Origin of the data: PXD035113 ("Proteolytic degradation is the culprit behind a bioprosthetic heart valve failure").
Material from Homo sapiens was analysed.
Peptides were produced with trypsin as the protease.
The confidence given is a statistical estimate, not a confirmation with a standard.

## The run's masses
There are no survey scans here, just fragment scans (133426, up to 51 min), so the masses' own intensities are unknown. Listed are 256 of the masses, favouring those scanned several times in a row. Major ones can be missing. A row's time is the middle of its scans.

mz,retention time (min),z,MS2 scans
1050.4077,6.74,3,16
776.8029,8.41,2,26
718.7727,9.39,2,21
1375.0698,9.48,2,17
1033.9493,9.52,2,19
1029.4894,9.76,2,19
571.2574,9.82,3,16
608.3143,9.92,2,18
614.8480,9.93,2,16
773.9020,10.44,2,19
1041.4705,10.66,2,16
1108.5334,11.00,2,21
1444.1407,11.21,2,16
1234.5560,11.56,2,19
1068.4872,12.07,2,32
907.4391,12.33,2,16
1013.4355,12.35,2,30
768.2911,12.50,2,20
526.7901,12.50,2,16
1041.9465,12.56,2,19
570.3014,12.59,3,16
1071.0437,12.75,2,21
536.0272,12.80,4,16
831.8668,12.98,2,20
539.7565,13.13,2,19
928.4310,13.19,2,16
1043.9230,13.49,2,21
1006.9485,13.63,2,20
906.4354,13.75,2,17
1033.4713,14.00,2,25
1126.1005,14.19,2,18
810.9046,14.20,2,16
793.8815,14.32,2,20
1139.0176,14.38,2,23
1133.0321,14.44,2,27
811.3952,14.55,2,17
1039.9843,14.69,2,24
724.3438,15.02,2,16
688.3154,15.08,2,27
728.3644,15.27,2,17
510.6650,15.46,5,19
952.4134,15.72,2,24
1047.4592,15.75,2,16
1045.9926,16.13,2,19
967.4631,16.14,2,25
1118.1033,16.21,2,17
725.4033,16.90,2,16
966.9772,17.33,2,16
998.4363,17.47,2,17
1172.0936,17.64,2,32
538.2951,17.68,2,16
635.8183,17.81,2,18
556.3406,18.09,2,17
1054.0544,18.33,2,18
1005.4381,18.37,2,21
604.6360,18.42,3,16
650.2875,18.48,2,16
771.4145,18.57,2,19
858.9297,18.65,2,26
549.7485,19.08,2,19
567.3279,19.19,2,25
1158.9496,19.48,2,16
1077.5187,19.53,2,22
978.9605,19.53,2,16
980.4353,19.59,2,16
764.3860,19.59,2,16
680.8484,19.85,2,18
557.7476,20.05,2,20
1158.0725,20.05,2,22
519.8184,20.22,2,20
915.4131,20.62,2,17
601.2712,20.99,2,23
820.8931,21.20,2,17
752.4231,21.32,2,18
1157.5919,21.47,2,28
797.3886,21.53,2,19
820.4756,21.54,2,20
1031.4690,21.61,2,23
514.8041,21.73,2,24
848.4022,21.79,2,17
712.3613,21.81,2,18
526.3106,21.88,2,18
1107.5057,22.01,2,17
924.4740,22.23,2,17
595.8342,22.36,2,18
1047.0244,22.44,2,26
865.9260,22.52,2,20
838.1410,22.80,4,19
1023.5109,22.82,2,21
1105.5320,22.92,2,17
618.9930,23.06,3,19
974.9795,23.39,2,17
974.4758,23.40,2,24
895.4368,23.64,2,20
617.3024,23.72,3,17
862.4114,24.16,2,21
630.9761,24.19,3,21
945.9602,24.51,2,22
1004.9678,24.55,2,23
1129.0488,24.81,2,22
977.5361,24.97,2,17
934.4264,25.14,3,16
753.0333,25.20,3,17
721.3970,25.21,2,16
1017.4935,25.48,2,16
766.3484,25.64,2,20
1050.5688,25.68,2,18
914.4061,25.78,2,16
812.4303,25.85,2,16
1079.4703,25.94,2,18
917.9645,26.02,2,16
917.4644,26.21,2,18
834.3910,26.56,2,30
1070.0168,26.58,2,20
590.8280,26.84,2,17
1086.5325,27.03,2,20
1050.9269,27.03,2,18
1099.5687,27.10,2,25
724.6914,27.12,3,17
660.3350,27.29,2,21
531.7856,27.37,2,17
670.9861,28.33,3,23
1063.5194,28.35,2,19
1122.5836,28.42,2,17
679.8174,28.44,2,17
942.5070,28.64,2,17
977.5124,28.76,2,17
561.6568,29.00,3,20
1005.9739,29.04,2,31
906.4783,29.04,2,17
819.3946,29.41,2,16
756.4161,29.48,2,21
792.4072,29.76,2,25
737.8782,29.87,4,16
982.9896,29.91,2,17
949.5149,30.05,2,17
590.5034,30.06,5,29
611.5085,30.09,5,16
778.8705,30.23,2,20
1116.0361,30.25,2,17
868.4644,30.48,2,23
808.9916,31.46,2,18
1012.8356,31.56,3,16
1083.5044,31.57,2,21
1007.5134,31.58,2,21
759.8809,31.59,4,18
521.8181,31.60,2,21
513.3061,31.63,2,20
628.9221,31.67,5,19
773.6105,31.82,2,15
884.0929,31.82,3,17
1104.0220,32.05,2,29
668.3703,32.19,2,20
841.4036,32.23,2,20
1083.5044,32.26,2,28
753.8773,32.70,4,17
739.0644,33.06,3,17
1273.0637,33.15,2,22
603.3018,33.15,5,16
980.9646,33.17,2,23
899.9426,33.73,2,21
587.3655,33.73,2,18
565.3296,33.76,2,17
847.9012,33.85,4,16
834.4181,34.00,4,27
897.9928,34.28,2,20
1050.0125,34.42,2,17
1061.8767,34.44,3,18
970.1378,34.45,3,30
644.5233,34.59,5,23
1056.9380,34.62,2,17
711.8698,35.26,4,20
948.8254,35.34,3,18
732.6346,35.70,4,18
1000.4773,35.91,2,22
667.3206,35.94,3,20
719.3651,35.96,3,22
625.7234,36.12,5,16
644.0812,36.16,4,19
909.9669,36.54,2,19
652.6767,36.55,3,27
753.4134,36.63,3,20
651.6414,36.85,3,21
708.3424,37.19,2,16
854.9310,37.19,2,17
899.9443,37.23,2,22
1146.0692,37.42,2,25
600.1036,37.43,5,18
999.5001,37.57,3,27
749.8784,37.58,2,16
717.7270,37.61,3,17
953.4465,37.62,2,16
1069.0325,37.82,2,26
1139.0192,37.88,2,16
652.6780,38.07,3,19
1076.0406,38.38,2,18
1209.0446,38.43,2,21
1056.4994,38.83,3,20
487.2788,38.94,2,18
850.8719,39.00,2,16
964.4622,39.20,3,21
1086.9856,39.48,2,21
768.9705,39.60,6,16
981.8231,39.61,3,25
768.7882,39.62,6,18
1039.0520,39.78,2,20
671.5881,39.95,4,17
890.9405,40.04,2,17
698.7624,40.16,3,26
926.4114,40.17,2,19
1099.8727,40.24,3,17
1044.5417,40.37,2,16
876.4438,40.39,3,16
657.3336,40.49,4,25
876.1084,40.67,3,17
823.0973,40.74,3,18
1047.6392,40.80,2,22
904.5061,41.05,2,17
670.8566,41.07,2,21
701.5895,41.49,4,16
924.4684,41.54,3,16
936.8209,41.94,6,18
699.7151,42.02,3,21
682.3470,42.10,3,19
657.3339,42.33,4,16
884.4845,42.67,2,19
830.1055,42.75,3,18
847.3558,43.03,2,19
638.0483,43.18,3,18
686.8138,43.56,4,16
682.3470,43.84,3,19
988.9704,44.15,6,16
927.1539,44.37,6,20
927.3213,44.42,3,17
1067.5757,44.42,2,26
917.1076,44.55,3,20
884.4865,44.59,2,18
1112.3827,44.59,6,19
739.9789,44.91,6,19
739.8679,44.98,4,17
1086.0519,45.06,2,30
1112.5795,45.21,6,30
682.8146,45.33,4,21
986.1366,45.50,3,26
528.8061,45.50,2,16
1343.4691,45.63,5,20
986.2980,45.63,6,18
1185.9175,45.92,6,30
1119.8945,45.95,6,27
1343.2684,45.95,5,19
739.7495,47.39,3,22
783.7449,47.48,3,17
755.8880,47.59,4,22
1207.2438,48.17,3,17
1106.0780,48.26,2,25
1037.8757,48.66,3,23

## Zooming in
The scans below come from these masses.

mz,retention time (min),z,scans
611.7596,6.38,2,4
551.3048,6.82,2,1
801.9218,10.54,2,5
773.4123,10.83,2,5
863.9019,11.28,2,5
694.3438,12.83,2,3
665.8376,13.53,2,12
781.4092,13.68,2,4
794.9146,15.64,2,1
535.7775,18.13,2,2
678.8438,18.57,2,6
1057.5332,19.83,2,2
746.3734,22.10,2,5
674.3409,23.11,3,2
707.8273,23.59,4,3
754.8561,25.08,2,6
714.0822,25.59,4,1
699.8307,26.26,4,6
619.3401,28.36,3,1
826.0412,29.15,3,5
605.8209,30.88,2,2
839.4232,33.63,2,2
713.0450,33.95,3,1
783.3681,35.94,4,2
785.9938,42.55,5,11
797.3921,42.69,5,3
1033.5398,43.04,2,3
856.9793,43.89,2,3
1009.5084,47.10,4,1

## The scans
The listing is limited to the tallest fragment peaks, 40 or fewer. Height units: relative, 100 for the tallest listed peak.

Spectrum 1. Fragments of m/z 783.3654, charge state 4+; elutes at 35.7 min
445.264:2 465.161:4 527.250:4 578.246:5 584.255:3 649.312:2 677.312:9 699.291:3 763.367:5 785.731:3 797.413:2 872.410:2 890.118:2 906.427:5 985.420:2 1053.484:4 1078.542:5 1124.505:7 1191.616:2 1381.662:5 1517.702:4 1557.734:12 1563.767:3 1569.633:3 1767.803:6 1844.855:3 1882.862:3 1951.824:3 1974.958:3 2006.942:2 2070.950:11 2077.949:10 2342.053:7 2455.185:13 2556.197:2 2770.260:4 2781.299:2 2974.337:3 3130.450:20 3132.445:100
Match: C[Carbamidomethyl]SPHLVLSALT[Dehydrated]SDNHGATYAFSGTHYWR, 0.15 or C[Carbamidomethyl]SPHLVLS[Dehydrated]ALTSDNHGATYAFSGTHYWR, 0.10 or something else, 0.75
These differ only in where the modification sits.
Assignments (top candidate): 3130.450: parent | 2077.949: b20 | 1124.505: y9 | 1767.803: y15 | 906.427: y7 | 527.250: y8++ | 1053.484: y8 | 2770.260: b26 | 1951.824: y17-H2O | 1882.862: y16 | 2006.942: b19 | 985.420: y17++

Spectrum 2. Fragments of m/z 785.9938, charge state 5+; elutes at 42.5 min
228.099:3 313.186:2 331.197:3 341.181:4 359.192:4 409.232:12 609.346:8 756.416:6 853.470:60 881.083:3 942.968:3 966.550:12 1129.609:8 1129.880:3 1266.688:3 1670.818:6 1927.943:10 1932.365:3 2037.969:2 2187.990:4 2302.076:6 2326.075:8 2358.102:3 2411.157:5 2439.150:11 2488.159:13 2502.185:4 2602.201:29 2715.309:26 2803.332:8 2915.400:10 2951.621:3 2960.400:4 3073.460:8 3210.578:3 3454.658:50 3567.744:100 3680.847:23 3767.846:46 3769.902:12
Match: ASSIIDELFQDRFFTREPQDTYHYLPFSLPHR, 0.90
Assignments: 3567.744: y28 | 853.470: y7 | 3454.658: y27 | 3767.846: y30 | 3680.847: y29 | 966.550: y8 | 409.232: y3 | 1927.943: y31++ | 609.346: y5 | 3073.460: b25 | 1129.609: y9 | 756.416: y6 | 341.181: b4-H2O | 2960.400: b24 | 359.192: b4 | 1266.688: y10 | 3210.578: y25 | 228.099: b3-H2O | 331.197: a4 | 2037.969: b17-H2O

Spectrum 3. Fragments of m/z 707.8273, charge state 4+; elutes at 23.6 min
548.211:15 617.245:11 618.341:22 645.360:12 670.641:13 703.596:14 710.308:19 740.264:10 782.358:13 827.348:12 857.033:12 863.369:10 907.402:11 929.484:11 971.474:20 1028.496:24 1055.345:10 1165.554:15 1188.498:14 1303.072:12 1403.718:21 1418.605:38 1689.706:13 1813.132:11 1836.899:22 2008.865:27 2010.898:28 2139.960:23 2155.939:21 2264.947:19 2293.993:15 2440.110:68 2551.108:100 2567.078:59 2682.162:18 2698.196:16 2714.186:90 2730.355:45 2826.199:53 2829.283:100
Match: LFQFHFHW[Dioxidation]GSTNEHGSEHTVDGVK, 0.35 or something else, 0.65
Assignments: 2551.108: y22-NH3 | 2008.865: y18 | 1028.496: y10 | 618.341: y6 | 2155.939: y19 | 971.474: y9 | 2682.162: b23 | 1165.554: y11

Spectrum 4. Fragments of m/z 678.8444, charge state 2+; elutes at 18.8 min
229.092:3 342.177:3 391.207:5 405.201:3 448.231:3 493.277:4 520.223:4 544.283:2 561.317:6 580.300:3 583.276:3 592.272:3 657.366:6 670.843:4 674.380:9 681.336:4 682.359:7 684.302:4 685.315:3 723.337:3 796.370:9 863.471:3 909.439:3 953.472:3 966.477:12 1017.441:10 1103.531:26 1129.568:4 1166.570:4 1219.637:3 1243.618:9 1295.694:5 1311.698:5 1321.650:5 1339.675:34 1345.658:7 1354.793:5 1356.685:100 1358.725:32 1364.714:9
Match: [Delta:H(2)C(2)]-INHGILYDEEK, 0.85 or something else, 0.15
Assignments: 1103.531: y9 | 966.477: y8 | 796.370: y6 | 561.317: b5 | 657.366: b6-NH3 | 391.207: b3 | 520.223: y4 | 405.201: y3 | 448.231: b4 | 544.283: b5-NH3

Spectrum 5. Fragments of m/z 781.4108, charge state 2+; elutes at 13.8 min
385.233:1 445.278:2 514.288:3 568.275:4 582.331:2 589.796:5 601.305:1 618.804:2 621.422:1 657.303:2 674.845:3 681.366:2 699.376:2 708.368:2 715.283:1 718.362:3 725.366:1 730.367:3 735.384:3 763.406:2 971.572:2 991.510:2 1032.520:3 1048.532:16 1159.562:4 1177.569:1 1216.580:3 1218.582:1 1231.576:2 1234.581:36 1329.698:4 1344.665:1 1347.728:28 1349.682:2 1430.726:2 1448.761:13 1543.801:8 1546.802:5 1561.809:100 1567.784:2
Match: LTIGEGQQH[Oxidation]HLGGAK, 0.80 or LTIGEGQQHH[Oxidation]LGGAK, 0.05
These differ only in where the modification sits.
Assignments (top candidate): 1561.809: parent | 1234.581: y12 | 1048.532: y10 | 1159.562: y11-H2O | 735.384: y7 | 718.362: y7-NH3 | 1216.580: y12-H2O | 514.288: b5 | 708.368: b14++ | 991.510: y9 | 1430.726: y14-H2O | 699.376: b7 | 445.278: y5 | 582.331: y6 | 681.366: b7-H2O | 1177.569: y11 | 1344.665: b13

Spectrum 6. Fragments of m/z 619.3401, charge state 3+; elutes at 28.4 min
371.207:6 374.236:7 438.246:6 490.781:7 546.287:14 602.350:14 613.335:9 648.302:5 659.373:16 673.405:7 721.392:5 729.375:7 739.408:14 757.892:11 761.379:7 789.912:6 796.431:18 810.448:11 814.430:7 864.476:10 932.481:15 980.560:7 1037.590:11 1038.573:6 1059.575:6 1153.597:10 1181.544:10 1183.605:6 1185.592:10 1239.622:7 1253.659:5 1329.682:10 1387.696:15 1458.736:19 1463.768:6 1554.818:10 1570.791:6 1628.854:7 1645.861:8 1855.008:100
Match: not identified

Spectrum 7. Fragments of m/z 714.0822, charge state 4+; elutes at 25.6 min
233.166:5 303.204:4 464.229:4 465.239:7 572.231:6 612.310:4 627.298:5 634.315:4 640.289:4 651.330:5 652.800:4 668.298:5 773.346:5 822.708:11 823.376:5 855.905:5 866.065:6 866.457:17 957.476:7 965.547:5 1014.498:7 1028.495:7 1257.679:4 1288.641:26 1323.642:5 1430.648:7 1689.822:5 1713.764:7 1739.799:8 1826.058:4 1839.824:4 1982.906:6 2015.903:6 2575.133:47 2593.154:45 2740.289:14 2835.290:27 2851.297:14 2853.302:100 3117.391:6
Match: LFQFHFH[Carbamidomethyl]WGSTNEHGSEHTVDGVK, 0.10 or [Carbamidomethyl]-LFQFHFHWGSTNEHGSEHTVDGVK, 0.10 or LFQFH[Carbamidomethyl]FHWGSTNEHGSEHTVDGVK, 0.10 or something else, 0.70
These differ only in where the modification sits.
Assignments (top candidate): 2853.302: parent | 2575.133: y22-H2O | 2593.154: y22 | 1028.495: y10 | 1014.498: b7 | 2015.903: y18-H2O | 233.166: a2 | 773.346: y20+++ | 303.204: y3 | 1839.824: y17

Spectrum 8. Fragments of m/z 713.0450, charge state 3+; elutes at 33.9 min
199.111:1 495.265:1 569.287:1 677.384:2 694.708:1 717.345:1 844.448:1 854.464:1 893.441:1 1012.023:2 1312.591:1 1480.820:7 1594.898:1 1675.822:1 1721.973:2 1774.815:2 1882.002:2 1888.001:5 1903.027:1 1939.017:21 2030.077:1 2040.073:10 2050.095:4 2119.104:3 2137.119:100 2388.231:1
Match: PTGC[Carbamidomethyl]QLQEALLQQERPIR, 0.80 or something else, 0.20
Assignments: 2137.119: parent | 1939.017: y16 | 2040.073: y17 | 1480.820: y12 | 1882.002: y15 | 1012.023: y17-NH3++ | 1721.973: y14 | 199.111: b2

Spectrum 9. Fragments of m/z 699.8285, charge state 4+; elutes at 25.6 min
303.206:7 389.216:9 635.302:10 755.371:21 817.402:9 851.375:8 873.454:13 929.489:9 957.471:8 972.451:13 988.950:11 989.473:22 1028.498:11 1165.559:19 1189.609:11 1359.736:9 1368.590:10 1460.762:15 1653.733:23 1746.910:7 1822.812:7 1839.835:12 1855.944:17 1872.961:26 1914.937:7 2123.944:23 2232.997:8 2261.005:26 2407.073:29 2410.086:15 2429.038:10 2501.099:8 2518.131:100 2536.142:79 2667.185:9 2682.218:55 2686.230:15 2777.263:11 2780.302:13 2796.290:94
Match: LFQFHFHWGSTNEHGSEHTVDGVK, 0.90
Assignments: 2518.131: y22-H2O | 2796.290: parent | 2536.142: y22 | 2261.005: y20 | 2123.944: y19 | 1653.733: y16 | 1165.559: y11 | 1839.835: y17 | 988.950: y18++ | 1028.498: y10 | 635.302: b10-H2O++ | 389.216: b3 | 957.471: b7 | 303.206: y3 | 1822.812: y17-NH3

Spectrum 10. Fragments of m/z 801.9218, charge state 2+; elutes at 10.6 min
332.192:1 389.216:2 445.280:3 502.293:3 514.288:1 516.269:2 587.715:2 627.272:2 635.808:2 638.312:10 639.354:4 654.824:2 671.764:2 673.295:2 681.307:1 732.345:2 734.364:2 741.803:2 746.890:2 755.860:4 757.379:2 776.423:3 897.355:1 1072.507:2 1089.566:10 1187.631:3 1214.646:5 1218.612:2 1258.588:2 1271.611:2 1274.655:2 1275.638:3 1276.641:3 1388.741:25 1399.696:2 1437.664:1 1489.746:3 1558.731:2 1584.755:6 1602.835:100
Match: unidentified

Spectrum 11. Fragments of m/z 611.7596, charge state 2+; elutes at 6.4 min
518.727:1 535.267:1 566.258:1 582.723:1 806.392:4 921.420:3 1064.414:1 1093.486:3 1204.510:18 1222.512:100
Match: EGDDDRTVC[Carbamidomethyl]R, 0.90
Assignments: 1222.512: parent | 806.392: y6 | 921.420: y7 | 535.267: y4 | 518.727: y8++

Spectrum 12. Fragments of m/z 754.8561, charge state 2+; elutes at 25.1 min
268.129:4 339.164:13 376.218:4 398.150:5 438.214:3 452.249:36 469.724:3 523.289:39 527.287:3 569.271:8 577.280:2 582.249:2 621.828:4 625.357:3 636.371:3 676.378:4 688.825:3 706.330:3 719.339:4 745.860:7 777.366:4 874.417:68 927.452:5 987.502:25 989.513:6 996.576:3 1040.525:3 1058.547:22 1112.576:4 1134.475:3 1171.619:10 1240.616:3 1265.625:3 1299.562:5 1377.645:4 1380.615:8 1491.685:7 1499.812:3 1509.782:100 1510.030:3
Match: MHEALHNHYTQK, 0.80 or something else, 0.20
Assignments: 745.860: parent-H2O++ | 927.452: y7 | 398.150: b3 | 1377.645: y11 | 376.218: y3 | 719.339: b6 | 1240.616: y10 | 1040.525: y8

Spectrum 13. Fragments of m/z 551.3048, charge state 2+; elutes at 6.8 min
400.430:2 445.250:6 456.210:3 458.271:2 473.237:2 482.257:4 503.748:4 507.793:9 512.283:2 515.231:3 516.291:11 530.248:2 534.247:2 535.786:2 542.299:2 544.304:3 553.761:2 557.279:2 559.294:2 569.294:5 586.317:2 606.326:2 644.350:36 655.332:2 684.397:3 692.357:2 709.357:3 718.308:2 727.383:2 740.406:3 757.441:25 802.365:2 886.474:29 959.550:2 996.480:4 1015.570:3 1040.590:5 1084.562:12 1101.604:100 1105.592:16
Match: SKELQAAQAR, 0.99
Assignments: 1101.604: parent | 644.350: y6 | 886.474: y8 | 757.441: y7 | 516.291: y5 | 507.793: y9++ | 445.250: y4 | 569.294: b5-NH3 | 740.406: y7-NH3 | 542.299: parent-H2O++ | 586.317: b5

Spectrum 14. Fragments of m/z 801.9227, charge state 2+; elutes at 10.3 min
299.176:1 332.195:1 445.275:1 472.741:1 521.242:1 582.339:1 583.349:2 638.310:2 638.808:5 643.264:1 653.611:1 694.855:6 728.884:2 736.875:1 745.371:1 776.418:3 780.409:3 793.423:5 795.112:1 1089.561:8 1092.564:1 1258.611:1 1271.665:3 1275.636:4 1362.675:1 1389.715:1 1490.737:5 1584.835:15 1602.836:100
Match: LTIGEGQQH[Carbamidomethyl]HLGGAK, 0.70 or something else, 0.30
Assignments: 1602.836: parent | 1089.561: y10 | 694.855: y13++ | 793.423: parent-NH3++ | 1275.636: y12 | 1271.665: b11 | 776.418: y7 | 638.310: y12++ | 745.371: y14++ | 1258.611: y12-NH3 | 332.195: y4 | 582.339: y6 | 445.275: y5 | 736.875: y14-NH3++

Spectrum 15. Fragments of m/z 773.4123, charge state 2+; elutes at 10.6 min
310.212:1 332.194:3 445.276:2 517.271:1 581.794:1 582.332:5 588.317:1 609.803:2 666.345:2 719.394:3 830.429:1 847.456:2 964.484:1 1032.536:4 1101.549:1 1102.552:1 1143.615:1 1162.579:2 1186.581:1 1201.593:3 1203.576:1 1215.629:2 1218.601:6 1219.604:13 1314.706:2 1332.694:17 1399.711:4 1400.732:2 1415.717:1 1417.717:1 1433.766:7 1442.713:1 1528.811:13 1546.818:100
Match: LTIGEGQQHHLGGAK, 0.99
Assignments: 1218.601: y12 | 582.332: y6 | 1399.711: b14 | 1032.536: y10 | 332.194: y4 | 719.394: y7 | 445.276: y5 | 666.345: y13++ | 609.803: y12++ | 847.456: y8 | 310.212: b3-H2O | 1102.552: b10 isotope | 1101.549: b10 | 1415.717: y14-NH3 | 830.429: y8-NH3 | 964.484: b9

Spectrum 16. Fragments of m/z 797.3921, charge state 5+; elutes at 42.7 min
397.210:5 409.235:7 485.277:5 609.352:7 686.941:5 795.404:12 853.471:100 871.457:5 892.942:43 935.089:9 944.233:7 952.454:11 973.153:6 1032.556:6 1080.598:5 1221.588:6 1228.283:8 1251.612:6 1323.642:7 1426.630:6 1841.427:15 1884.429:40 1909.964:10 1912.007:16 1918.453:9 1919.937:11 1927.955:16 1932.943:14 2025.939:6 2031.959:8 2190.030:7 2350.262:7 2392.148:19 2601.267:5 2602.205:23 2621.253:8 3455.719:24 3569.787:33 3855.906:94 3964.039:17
Match: no reliable match

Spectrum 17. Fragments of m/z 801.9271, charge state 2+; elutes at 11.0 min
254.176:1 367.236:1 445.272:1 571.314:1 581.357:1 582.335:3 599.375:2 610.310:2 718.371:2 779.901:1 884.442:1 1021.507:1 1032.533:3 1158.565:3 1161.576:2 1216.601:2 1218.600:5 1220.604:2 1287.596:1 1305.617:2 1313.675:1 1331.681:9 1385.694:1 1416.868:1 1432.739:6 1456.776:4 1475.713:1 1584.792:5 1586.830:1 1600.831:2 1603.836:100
Relative to scan 15, this peptide measures about 57.03 Da heavier. Shared peaks include that scan's y5, y6, y10 and y12. Shifted by that mass: that scan's b9 to 1021.507, b10 to 1158.565.
Match: [Carbamidomethyl]-LTIGEGQQHHLGGAK, 0.85 or something else, 0.15
Assignments: 1331.681: y13 | 1432.739: y14 | 1218.600: y12 | 1158.565: b10 | 1032.533: y10 | 582.335: y6 | 1161.576: y11 | 367.236: b3-H2O | 571.314: b5 | 884.442: b8 | 1021.507: b9 | 1313.675: y13-H2O | 1385.694: b13 | 445.272: y5

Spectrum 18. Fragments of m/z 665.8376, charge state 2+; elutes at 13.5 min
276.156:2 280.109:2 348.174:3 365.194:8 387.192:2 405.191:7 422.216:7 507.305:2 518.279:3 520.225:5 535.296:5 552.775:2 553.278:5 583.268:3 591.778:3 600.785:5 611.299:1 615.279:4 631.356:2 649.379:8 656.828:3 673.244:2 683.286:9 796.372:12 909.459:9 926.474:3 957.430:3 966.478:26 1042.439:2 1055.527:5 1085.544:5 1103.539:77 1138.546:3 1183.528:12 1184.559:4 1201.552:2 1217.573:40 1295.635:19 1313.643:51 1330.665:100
Compared with scan 4, this peptide measures about 26.01 Da lighter. The peaks in common include that scan's y4, y6, y8 and y9. Shifted by that mass: that scan's b3 to 365.194, b4 to 422.216, b5 to 535.296.
Match: INHGILYDEEK, 0.99
Assignments: 1330.665: parent | 1103.539: y9 | 1217.573: y10 | 966.478: y8 | 796.372: y6 | 909.459: y7 | 683.286: y5 | 365.194: b3 | 422.216: b4 | 535.296: b5 | 600.785: y10-NH3++ | 520.225: y4 | 1055.527: b9 | 1184.559: b10 | 656.828: parent-H2O++ | 518.279: b5-NH3 | 926.474: b8 | 507.305: a5 | 631.356: b6-NH3 | 276.156: y2 | 387.192: y3-H2O

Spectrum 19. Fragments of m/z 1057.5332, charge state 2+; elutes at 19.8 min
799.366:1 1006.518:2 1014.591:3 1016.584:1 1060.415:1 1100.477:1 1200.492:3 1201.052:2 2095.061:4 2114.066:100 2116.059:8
Match: TVASHTSDSDVPSGVTEVVVK, 0.60 or something else, 0.40
Assignments: 2114.066: parent | 1014.591: y10 | 1100.477: b11 | 799.366: b8

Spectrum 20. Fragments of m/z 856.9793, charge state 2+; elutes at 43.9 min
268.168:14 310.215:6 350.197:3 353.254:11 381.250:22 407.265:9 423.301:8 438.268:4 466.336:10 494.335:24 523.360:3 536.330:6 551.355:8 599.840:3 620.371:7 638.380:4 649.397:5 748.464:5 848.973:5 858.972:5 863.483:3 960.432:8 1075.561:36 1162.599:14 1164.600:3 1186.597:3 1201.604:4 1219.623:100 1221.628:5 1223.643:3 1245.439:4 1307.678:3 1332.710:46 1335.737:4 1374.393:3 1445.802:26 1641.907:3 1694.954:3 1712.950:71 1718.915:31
Match: APVILGSPDDVLEFLK, 0.99
Assignments: 1219.623: y11 | 1712.950: parent | 1332.710: y12 | 1075.561: y9 | 1445.802: y13 | 494.335: b5 | 381.250: b4 | 1162.599: y10 | 268.168: b3 | 353.254: a4 | 466.336: a5 | 407.265: y3 | 551.355: b6 | 620.371: b7-H2O | 310.215: int PVI | 748.464: y6 | 649.397: y5 | 638.380: b7 | 1201.604: y11-H2O | 863.483: y7 | 523.360: a6 | 1641.907: y15

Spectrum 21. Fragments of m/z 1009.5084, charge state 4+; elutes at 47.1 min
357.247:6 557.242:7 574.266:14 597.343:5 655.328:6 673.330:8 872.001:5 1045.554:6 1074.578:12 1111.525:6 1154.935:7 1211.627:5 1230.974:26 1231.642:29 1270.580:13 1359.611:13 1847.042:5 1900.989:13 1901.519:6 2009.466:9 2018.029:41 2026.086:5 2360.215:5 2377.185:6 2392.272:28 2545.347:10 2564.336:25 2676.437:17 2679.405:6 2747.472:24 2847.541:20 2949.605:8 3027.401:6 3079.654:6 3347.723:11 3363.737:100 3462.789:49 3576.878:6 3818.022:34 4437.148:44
Match: unidentified

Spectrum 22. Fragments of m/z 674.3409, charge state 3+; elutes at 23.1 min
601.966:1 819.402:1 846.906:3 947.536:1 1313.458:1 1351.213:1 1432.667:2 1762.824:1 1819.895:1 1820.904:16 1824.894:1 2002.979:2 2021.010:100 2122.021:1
Match: SLKELQEMDKDDESLIK, 0.90
Assignments: 2021.010: parent | 1820.904: y15 | 846.906: y14++ | 1432.667: b12 | 819.402: y7

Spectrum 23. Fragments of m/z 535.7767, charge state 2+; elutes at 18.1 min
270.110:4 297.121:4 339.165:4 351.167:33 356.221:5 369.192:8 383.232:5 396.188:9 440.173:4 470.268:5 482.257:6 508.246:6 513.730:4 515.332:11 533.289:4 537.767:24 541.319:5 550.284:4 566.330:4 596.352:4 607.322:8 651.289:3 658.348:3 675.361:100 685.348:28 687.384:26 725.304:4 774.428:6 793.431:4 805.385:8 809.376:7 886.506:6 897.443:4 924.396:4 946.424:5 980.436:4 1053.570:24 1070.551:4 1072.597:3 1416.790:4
Match: AD[Dehydrated]QVC[Carbamidomethyl]INLR, 0.35 or something else, 0.65
Assignments: 675.361: y5 | 515.332: y4 | 396.188: b4 | 774.428: y6 | 297.121: b3 | 651.289: b6-H2O

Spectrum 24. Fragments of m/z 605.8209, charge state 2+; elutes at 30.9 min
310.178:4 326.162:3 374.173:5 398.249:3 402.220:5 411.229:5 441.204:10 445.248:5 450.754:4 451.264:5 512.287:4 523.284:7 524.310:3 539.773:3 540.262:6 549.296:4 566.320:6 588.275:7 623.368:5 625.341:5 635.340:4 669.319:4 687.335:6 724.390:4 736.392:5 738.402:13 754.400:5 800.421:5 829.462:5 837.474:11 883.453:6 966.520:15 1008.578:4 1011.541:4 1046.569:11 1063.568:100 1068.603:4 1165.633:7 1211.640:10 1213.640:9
Match: FPEVDVLTKY, 0.99
Assignments: 1063.568: y9 | 966.520: y8 | 738.402: y6 | 837.474: y7 | 588.275: b5 | 523.284: y9-H2O++ | 687.335: b6 | 883.453: b8-H2O | 623.368: y5 | 411.229: y3 | 800.421: b7 | 374.173: b3 | 1011.541: b9-H2O | 669.319: b6-H2O | 310.178: y2 | 524.310: y4

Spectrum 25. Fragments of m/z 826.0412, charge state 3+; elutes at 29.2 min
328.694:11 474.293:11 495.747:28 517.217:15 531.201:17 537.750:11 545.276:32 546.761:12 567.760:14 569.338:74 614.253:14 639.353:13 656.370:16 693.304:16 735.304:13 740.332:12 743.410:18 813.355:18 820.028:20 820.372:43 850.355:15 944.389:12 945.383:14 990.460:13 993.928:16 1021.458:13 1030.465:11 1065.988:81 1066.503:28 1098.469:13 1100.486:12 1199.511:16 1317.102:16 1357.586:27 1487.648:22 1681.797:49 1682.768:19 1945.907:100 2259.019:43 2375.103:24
Match: TDEANTYFKEWTC[Carbamidomethyl]SSSPSLPR, 0.99
Assignments: 1945.907: y16 | 1065.988: y18++ | 569.338: y5 | 1681.797: y14 | 820.372: parent-NH3+++ | 495.747: y9++ | 2375.103: y20 | 820.028: parent-H2O+++ | 743.410: y7 | 531.201: b5 | 1199.511: b10 | 693.304: b11++ | 656.370: y6 | 993.928: b17-H2O++ | 614.253: b6-H2O | 945.383: b16-H2O++ | 639.353: y6-NH3 | 990.460: y9 | 735.304: b12-NH3++ | 1021.458: y17-H2O++ | 537.750: y10-NH3++ | 1030.465: y17++ | 328.694: y6++

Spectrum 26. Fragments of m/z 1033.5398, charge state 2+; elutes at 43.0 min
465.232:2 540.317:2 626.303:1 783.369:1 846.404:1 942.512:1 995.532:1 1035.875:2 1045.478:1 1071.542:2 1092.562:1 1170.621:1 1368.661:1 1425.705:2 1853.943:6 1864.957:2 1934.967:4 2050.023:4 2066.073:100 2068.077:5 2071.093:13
Match: VIHDNFGIVEGLMTTVHAI, 0.90
Assignments: 2066.073: parent | 1853.943: y17 | 1934.967: b18 | 1071.542: y10 | 1425.705: b13 | 540.317: y5 | 942.512: y9 | 995.532: b9 | 783.369: b7 | 1170.621: y11

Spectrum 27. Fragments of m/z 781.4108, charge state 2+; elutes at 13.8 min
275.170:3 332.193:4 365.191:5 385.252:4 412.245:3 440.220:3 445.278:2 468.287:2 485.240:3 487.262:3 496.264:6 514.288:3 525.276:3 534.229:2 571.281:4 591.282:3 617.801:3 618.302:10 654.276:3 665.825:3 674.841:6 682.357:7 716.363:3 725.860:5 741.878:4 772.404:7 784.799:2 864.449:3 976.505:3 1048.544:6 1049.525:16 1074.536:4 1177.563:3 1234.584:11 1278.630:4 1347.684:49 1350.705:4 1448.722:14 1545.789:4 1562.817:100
Match: LTIGEGQQH[Oxidation]HLGGAK, 0.35 or LTIGEGQQHH[Oxidation]LGGAK, 0.35 or something else, 0.30
These differ only in where the modification sits.
Assignments (top candidate): 1347.684: y13 | 1448.722: y14 | 1234.584: y12 | 772.404: parent-H2O++ | 1048.544: y10 | 496.264: y9++ | 365.191: int HLGG | 385.252: b4 | 332.193: y4 | 1177.563: y11 | 617.801: y12++ | 275.170: y3 | 716.363: y14-NH3++ | 665.825: y13-NH3++ | 514.288: b5 | 445.278: y5

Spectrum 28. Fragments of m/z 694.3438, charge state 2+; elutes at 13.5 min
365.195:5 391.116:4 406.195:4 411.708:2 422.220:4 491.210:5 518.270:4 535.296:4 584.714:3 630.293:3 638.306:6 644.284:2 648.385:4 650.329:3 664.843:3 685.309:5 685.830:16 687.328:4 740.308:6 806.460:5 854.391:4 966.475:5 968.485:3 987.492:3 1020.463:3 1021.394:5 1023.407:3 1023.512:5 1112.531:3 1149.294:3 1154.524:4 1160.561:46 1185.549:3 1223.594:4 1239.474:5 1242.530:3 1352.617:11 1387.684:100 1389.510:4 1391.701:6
Match: INHGILYDE[Carbamidomethyl]EK, 0.35 or INHGILYD[Carbamidomethyl]EEK, 0.30 or INHGILYDEE[Carbamidomethyl]K, 0.05 or something else, 0.30
These differ only in where the modification sits.
Assignments (top candidate): 1387.684: parent | 1160.561: y9 | 685.830: parent-NH3++ | 740.308: y5 | 365.195: b3 | 966.475: y7 | 1023.512: y8 | 422.220: b4 | 535.296: b5 | 648.385: b6 | 518.270: b5-NH3 | 1112.531: b9

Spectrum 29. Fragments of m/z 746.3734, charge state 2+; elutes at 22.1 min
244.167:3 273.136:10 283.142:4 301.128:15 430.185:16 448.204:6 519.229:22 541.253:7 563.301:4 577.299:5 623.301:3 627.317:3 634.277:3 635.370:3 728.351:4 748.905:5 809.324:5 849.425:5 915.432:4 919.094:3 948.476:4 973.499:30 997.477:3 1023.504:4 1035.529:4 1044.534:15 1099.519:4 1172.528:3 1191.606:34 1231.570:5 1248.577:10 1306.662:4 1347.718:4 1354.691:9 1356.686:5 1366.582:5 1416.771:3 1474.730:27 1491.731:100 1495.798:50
Match: HYFAPEGLTTMPK, 0.90
Assignments: 1491.731: parent | 1191.606: y11 | 973.499: y9 | 519.229: b4 | 430.185: b3-H2O | 1044.534: y10 | 301.128: b2 | 1248.577: b11 | 273.136: a2 | 577.299: y5 | 1099.519: b10-H2O | 915.432: b8 | 244.167: y2

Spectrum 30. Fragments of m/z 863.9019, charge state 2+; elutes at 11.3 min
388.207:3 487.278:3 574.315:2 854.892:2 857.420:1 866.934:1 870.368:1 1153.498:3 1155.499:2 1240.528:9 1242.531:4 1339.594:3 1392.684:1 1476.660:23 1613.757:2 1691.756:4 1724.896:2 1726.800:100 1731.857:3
Match: LHHVSPADSGEYVC[Carbamidomethyl]R, 0.90
Assignments: 1726.800: parent | 1476.660: y13 | 1240.528: y11 | 388.207: b3 | 1153.498: y10 | 1339.594: y12 | 487.278: b4 | 574.315: b5 | 854.892: parent-H2O++ | 857.420: b8 | 870.368: y7

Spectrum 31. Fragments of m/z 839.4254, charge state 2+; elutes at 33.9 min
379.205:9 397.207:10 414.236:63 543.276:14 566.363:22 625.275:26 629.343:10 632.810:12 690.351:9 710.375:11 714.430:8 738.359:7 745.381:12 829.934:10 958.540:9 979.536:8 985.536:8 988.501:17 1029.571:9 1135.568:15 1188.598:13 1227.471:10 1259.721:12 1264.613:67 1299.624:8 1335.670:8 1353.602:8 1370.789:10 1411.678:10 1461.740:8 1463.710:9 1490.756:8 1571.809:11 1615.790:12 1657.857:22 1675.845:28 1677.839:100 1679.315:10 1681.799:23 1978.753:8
Match: HLQMDIHIFEPQGI, 0.99
Assignments: 1677.839: parent | 1264.613: b10 | 414.236: y4 | 625.275: b5 | 988.501: b8 | 1135.568: b9 | 543.276: y5 | 632.810: b10++ | 397.207: y4-NH3 | 690.351: y6 | 379.205: b3 | 738.359: b6

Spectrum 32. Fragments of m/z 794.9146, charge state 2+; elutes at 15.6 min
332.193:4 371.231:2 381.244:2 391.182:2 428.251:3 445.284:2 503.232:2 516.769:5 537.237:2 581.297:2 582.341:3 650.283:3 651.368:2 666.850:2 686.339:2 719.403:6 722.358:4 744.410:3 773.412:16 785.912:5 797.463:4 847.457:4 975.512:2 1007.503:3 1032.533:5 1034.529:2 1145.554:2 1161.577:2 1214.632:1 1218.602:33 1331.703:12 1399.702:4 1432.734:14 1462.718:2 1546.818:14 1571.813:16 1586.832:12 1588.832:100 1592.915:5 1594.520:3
Relative to scan 17, this peptide measures about 14.03 Da lighter. Shared peaks include that scan's y6, y10, y11, y12, y13 and y14. Shifted by that mass: scan 17's b9 to 1007.503.
Match: [Carbamyl]-LTIGEGQQHHLGGAK, 0.85 or something else, 0.15
Assignments: 1588.832: parent | 1218.602: y12 | 1432.734: y14 | 1331.703: y13 | 719.403: y7 | 1032.533: y10 | 516.769: y10++ | 785.912: parent-H2O++ | 332.193: y4 | 847.457: y8 | 582.341: y6 | 1007.503: b9 | 428.251: b4 | 371.231: b3 | 686.339: b13++ | 581.297: y11++ | 1161.577: y11 | 445.284: y5 | 975.512: y9

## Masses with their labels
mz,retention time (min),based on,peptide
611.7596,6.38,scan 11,EGDDDRTVC[Carbamidomethyl]R
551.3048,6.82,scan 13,SKELQAAQAR
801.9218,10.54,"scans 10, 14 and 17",[Carbamidomethyl]-LTIGEGQQHHLGGAK
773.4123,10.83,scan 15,LTIGEGQQHHLGGAK
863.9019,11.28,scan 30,LHHVSPADSGEYVC[Carbamidomethyl]R
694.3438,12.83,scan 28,INHGILYDE[Carbamidomethyl]EK (only a guess)
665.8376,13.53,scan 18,INHGILYDEEK
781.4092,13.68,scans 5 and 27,LTIGEGQQH[Oxidation]HLGGAK (site uncertain)
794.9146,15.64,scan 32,[Carbamyl]-LTIGEGQQHHLGGAK
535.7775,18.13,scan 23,AD[Dehydrated]QVC[Carbamidomethyl]INLR (only a guess)
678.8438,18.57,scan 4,[Delta:H(2)C(2)]-INHGILYDEEK
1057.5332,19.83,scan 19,TVASHTSDSDVPSGVTEVVVK (uncertain)
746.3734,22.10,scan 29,HYFAPEGLTTMPK
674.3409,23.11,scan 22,SLKELQEMDKDDESLIK
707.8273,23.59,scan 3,LFQFHFHW[Dioxidation]GSTNEHGSEHTVDGVK (only a guess)
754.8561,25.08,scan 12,MHEALHNHYTQK (uncertain)
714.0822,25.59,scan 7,LFQFHFH[Carbamidomethyl]WGSTNEHGSEHTVDGVK (only a guess)
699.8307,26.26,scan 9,LFQFHFHWGSTNEHGSEHTVDGVK
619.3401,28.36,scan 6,not assigned
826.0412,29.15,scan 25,TDEANTYFKEWTC[Carbamidomethyl]SSSPSLPR
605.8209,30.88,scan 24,FPEVDVLTKY
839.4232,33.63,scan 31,HLQMDIHIFEPQGI
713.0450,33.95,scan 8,PTGC[Carbamidomethyl]QLQEALLQQERPIR (uncertain)
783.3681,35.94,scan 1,C[Carbamidomethyl]SPHLVLSALT[Dehydrated]SDNHGATYAFSGTHYWR (only a guess)
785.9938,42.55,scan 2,ASSIIDELFQDRFFTREPQDTYHYLPFSLPHR
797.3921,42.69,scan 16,not assigned
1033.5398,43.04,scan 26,VIHDNFGIVEGLMTTVHAI
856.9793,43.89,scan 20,APVILGSPDDVLEFLK
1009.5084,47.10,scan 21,not assigned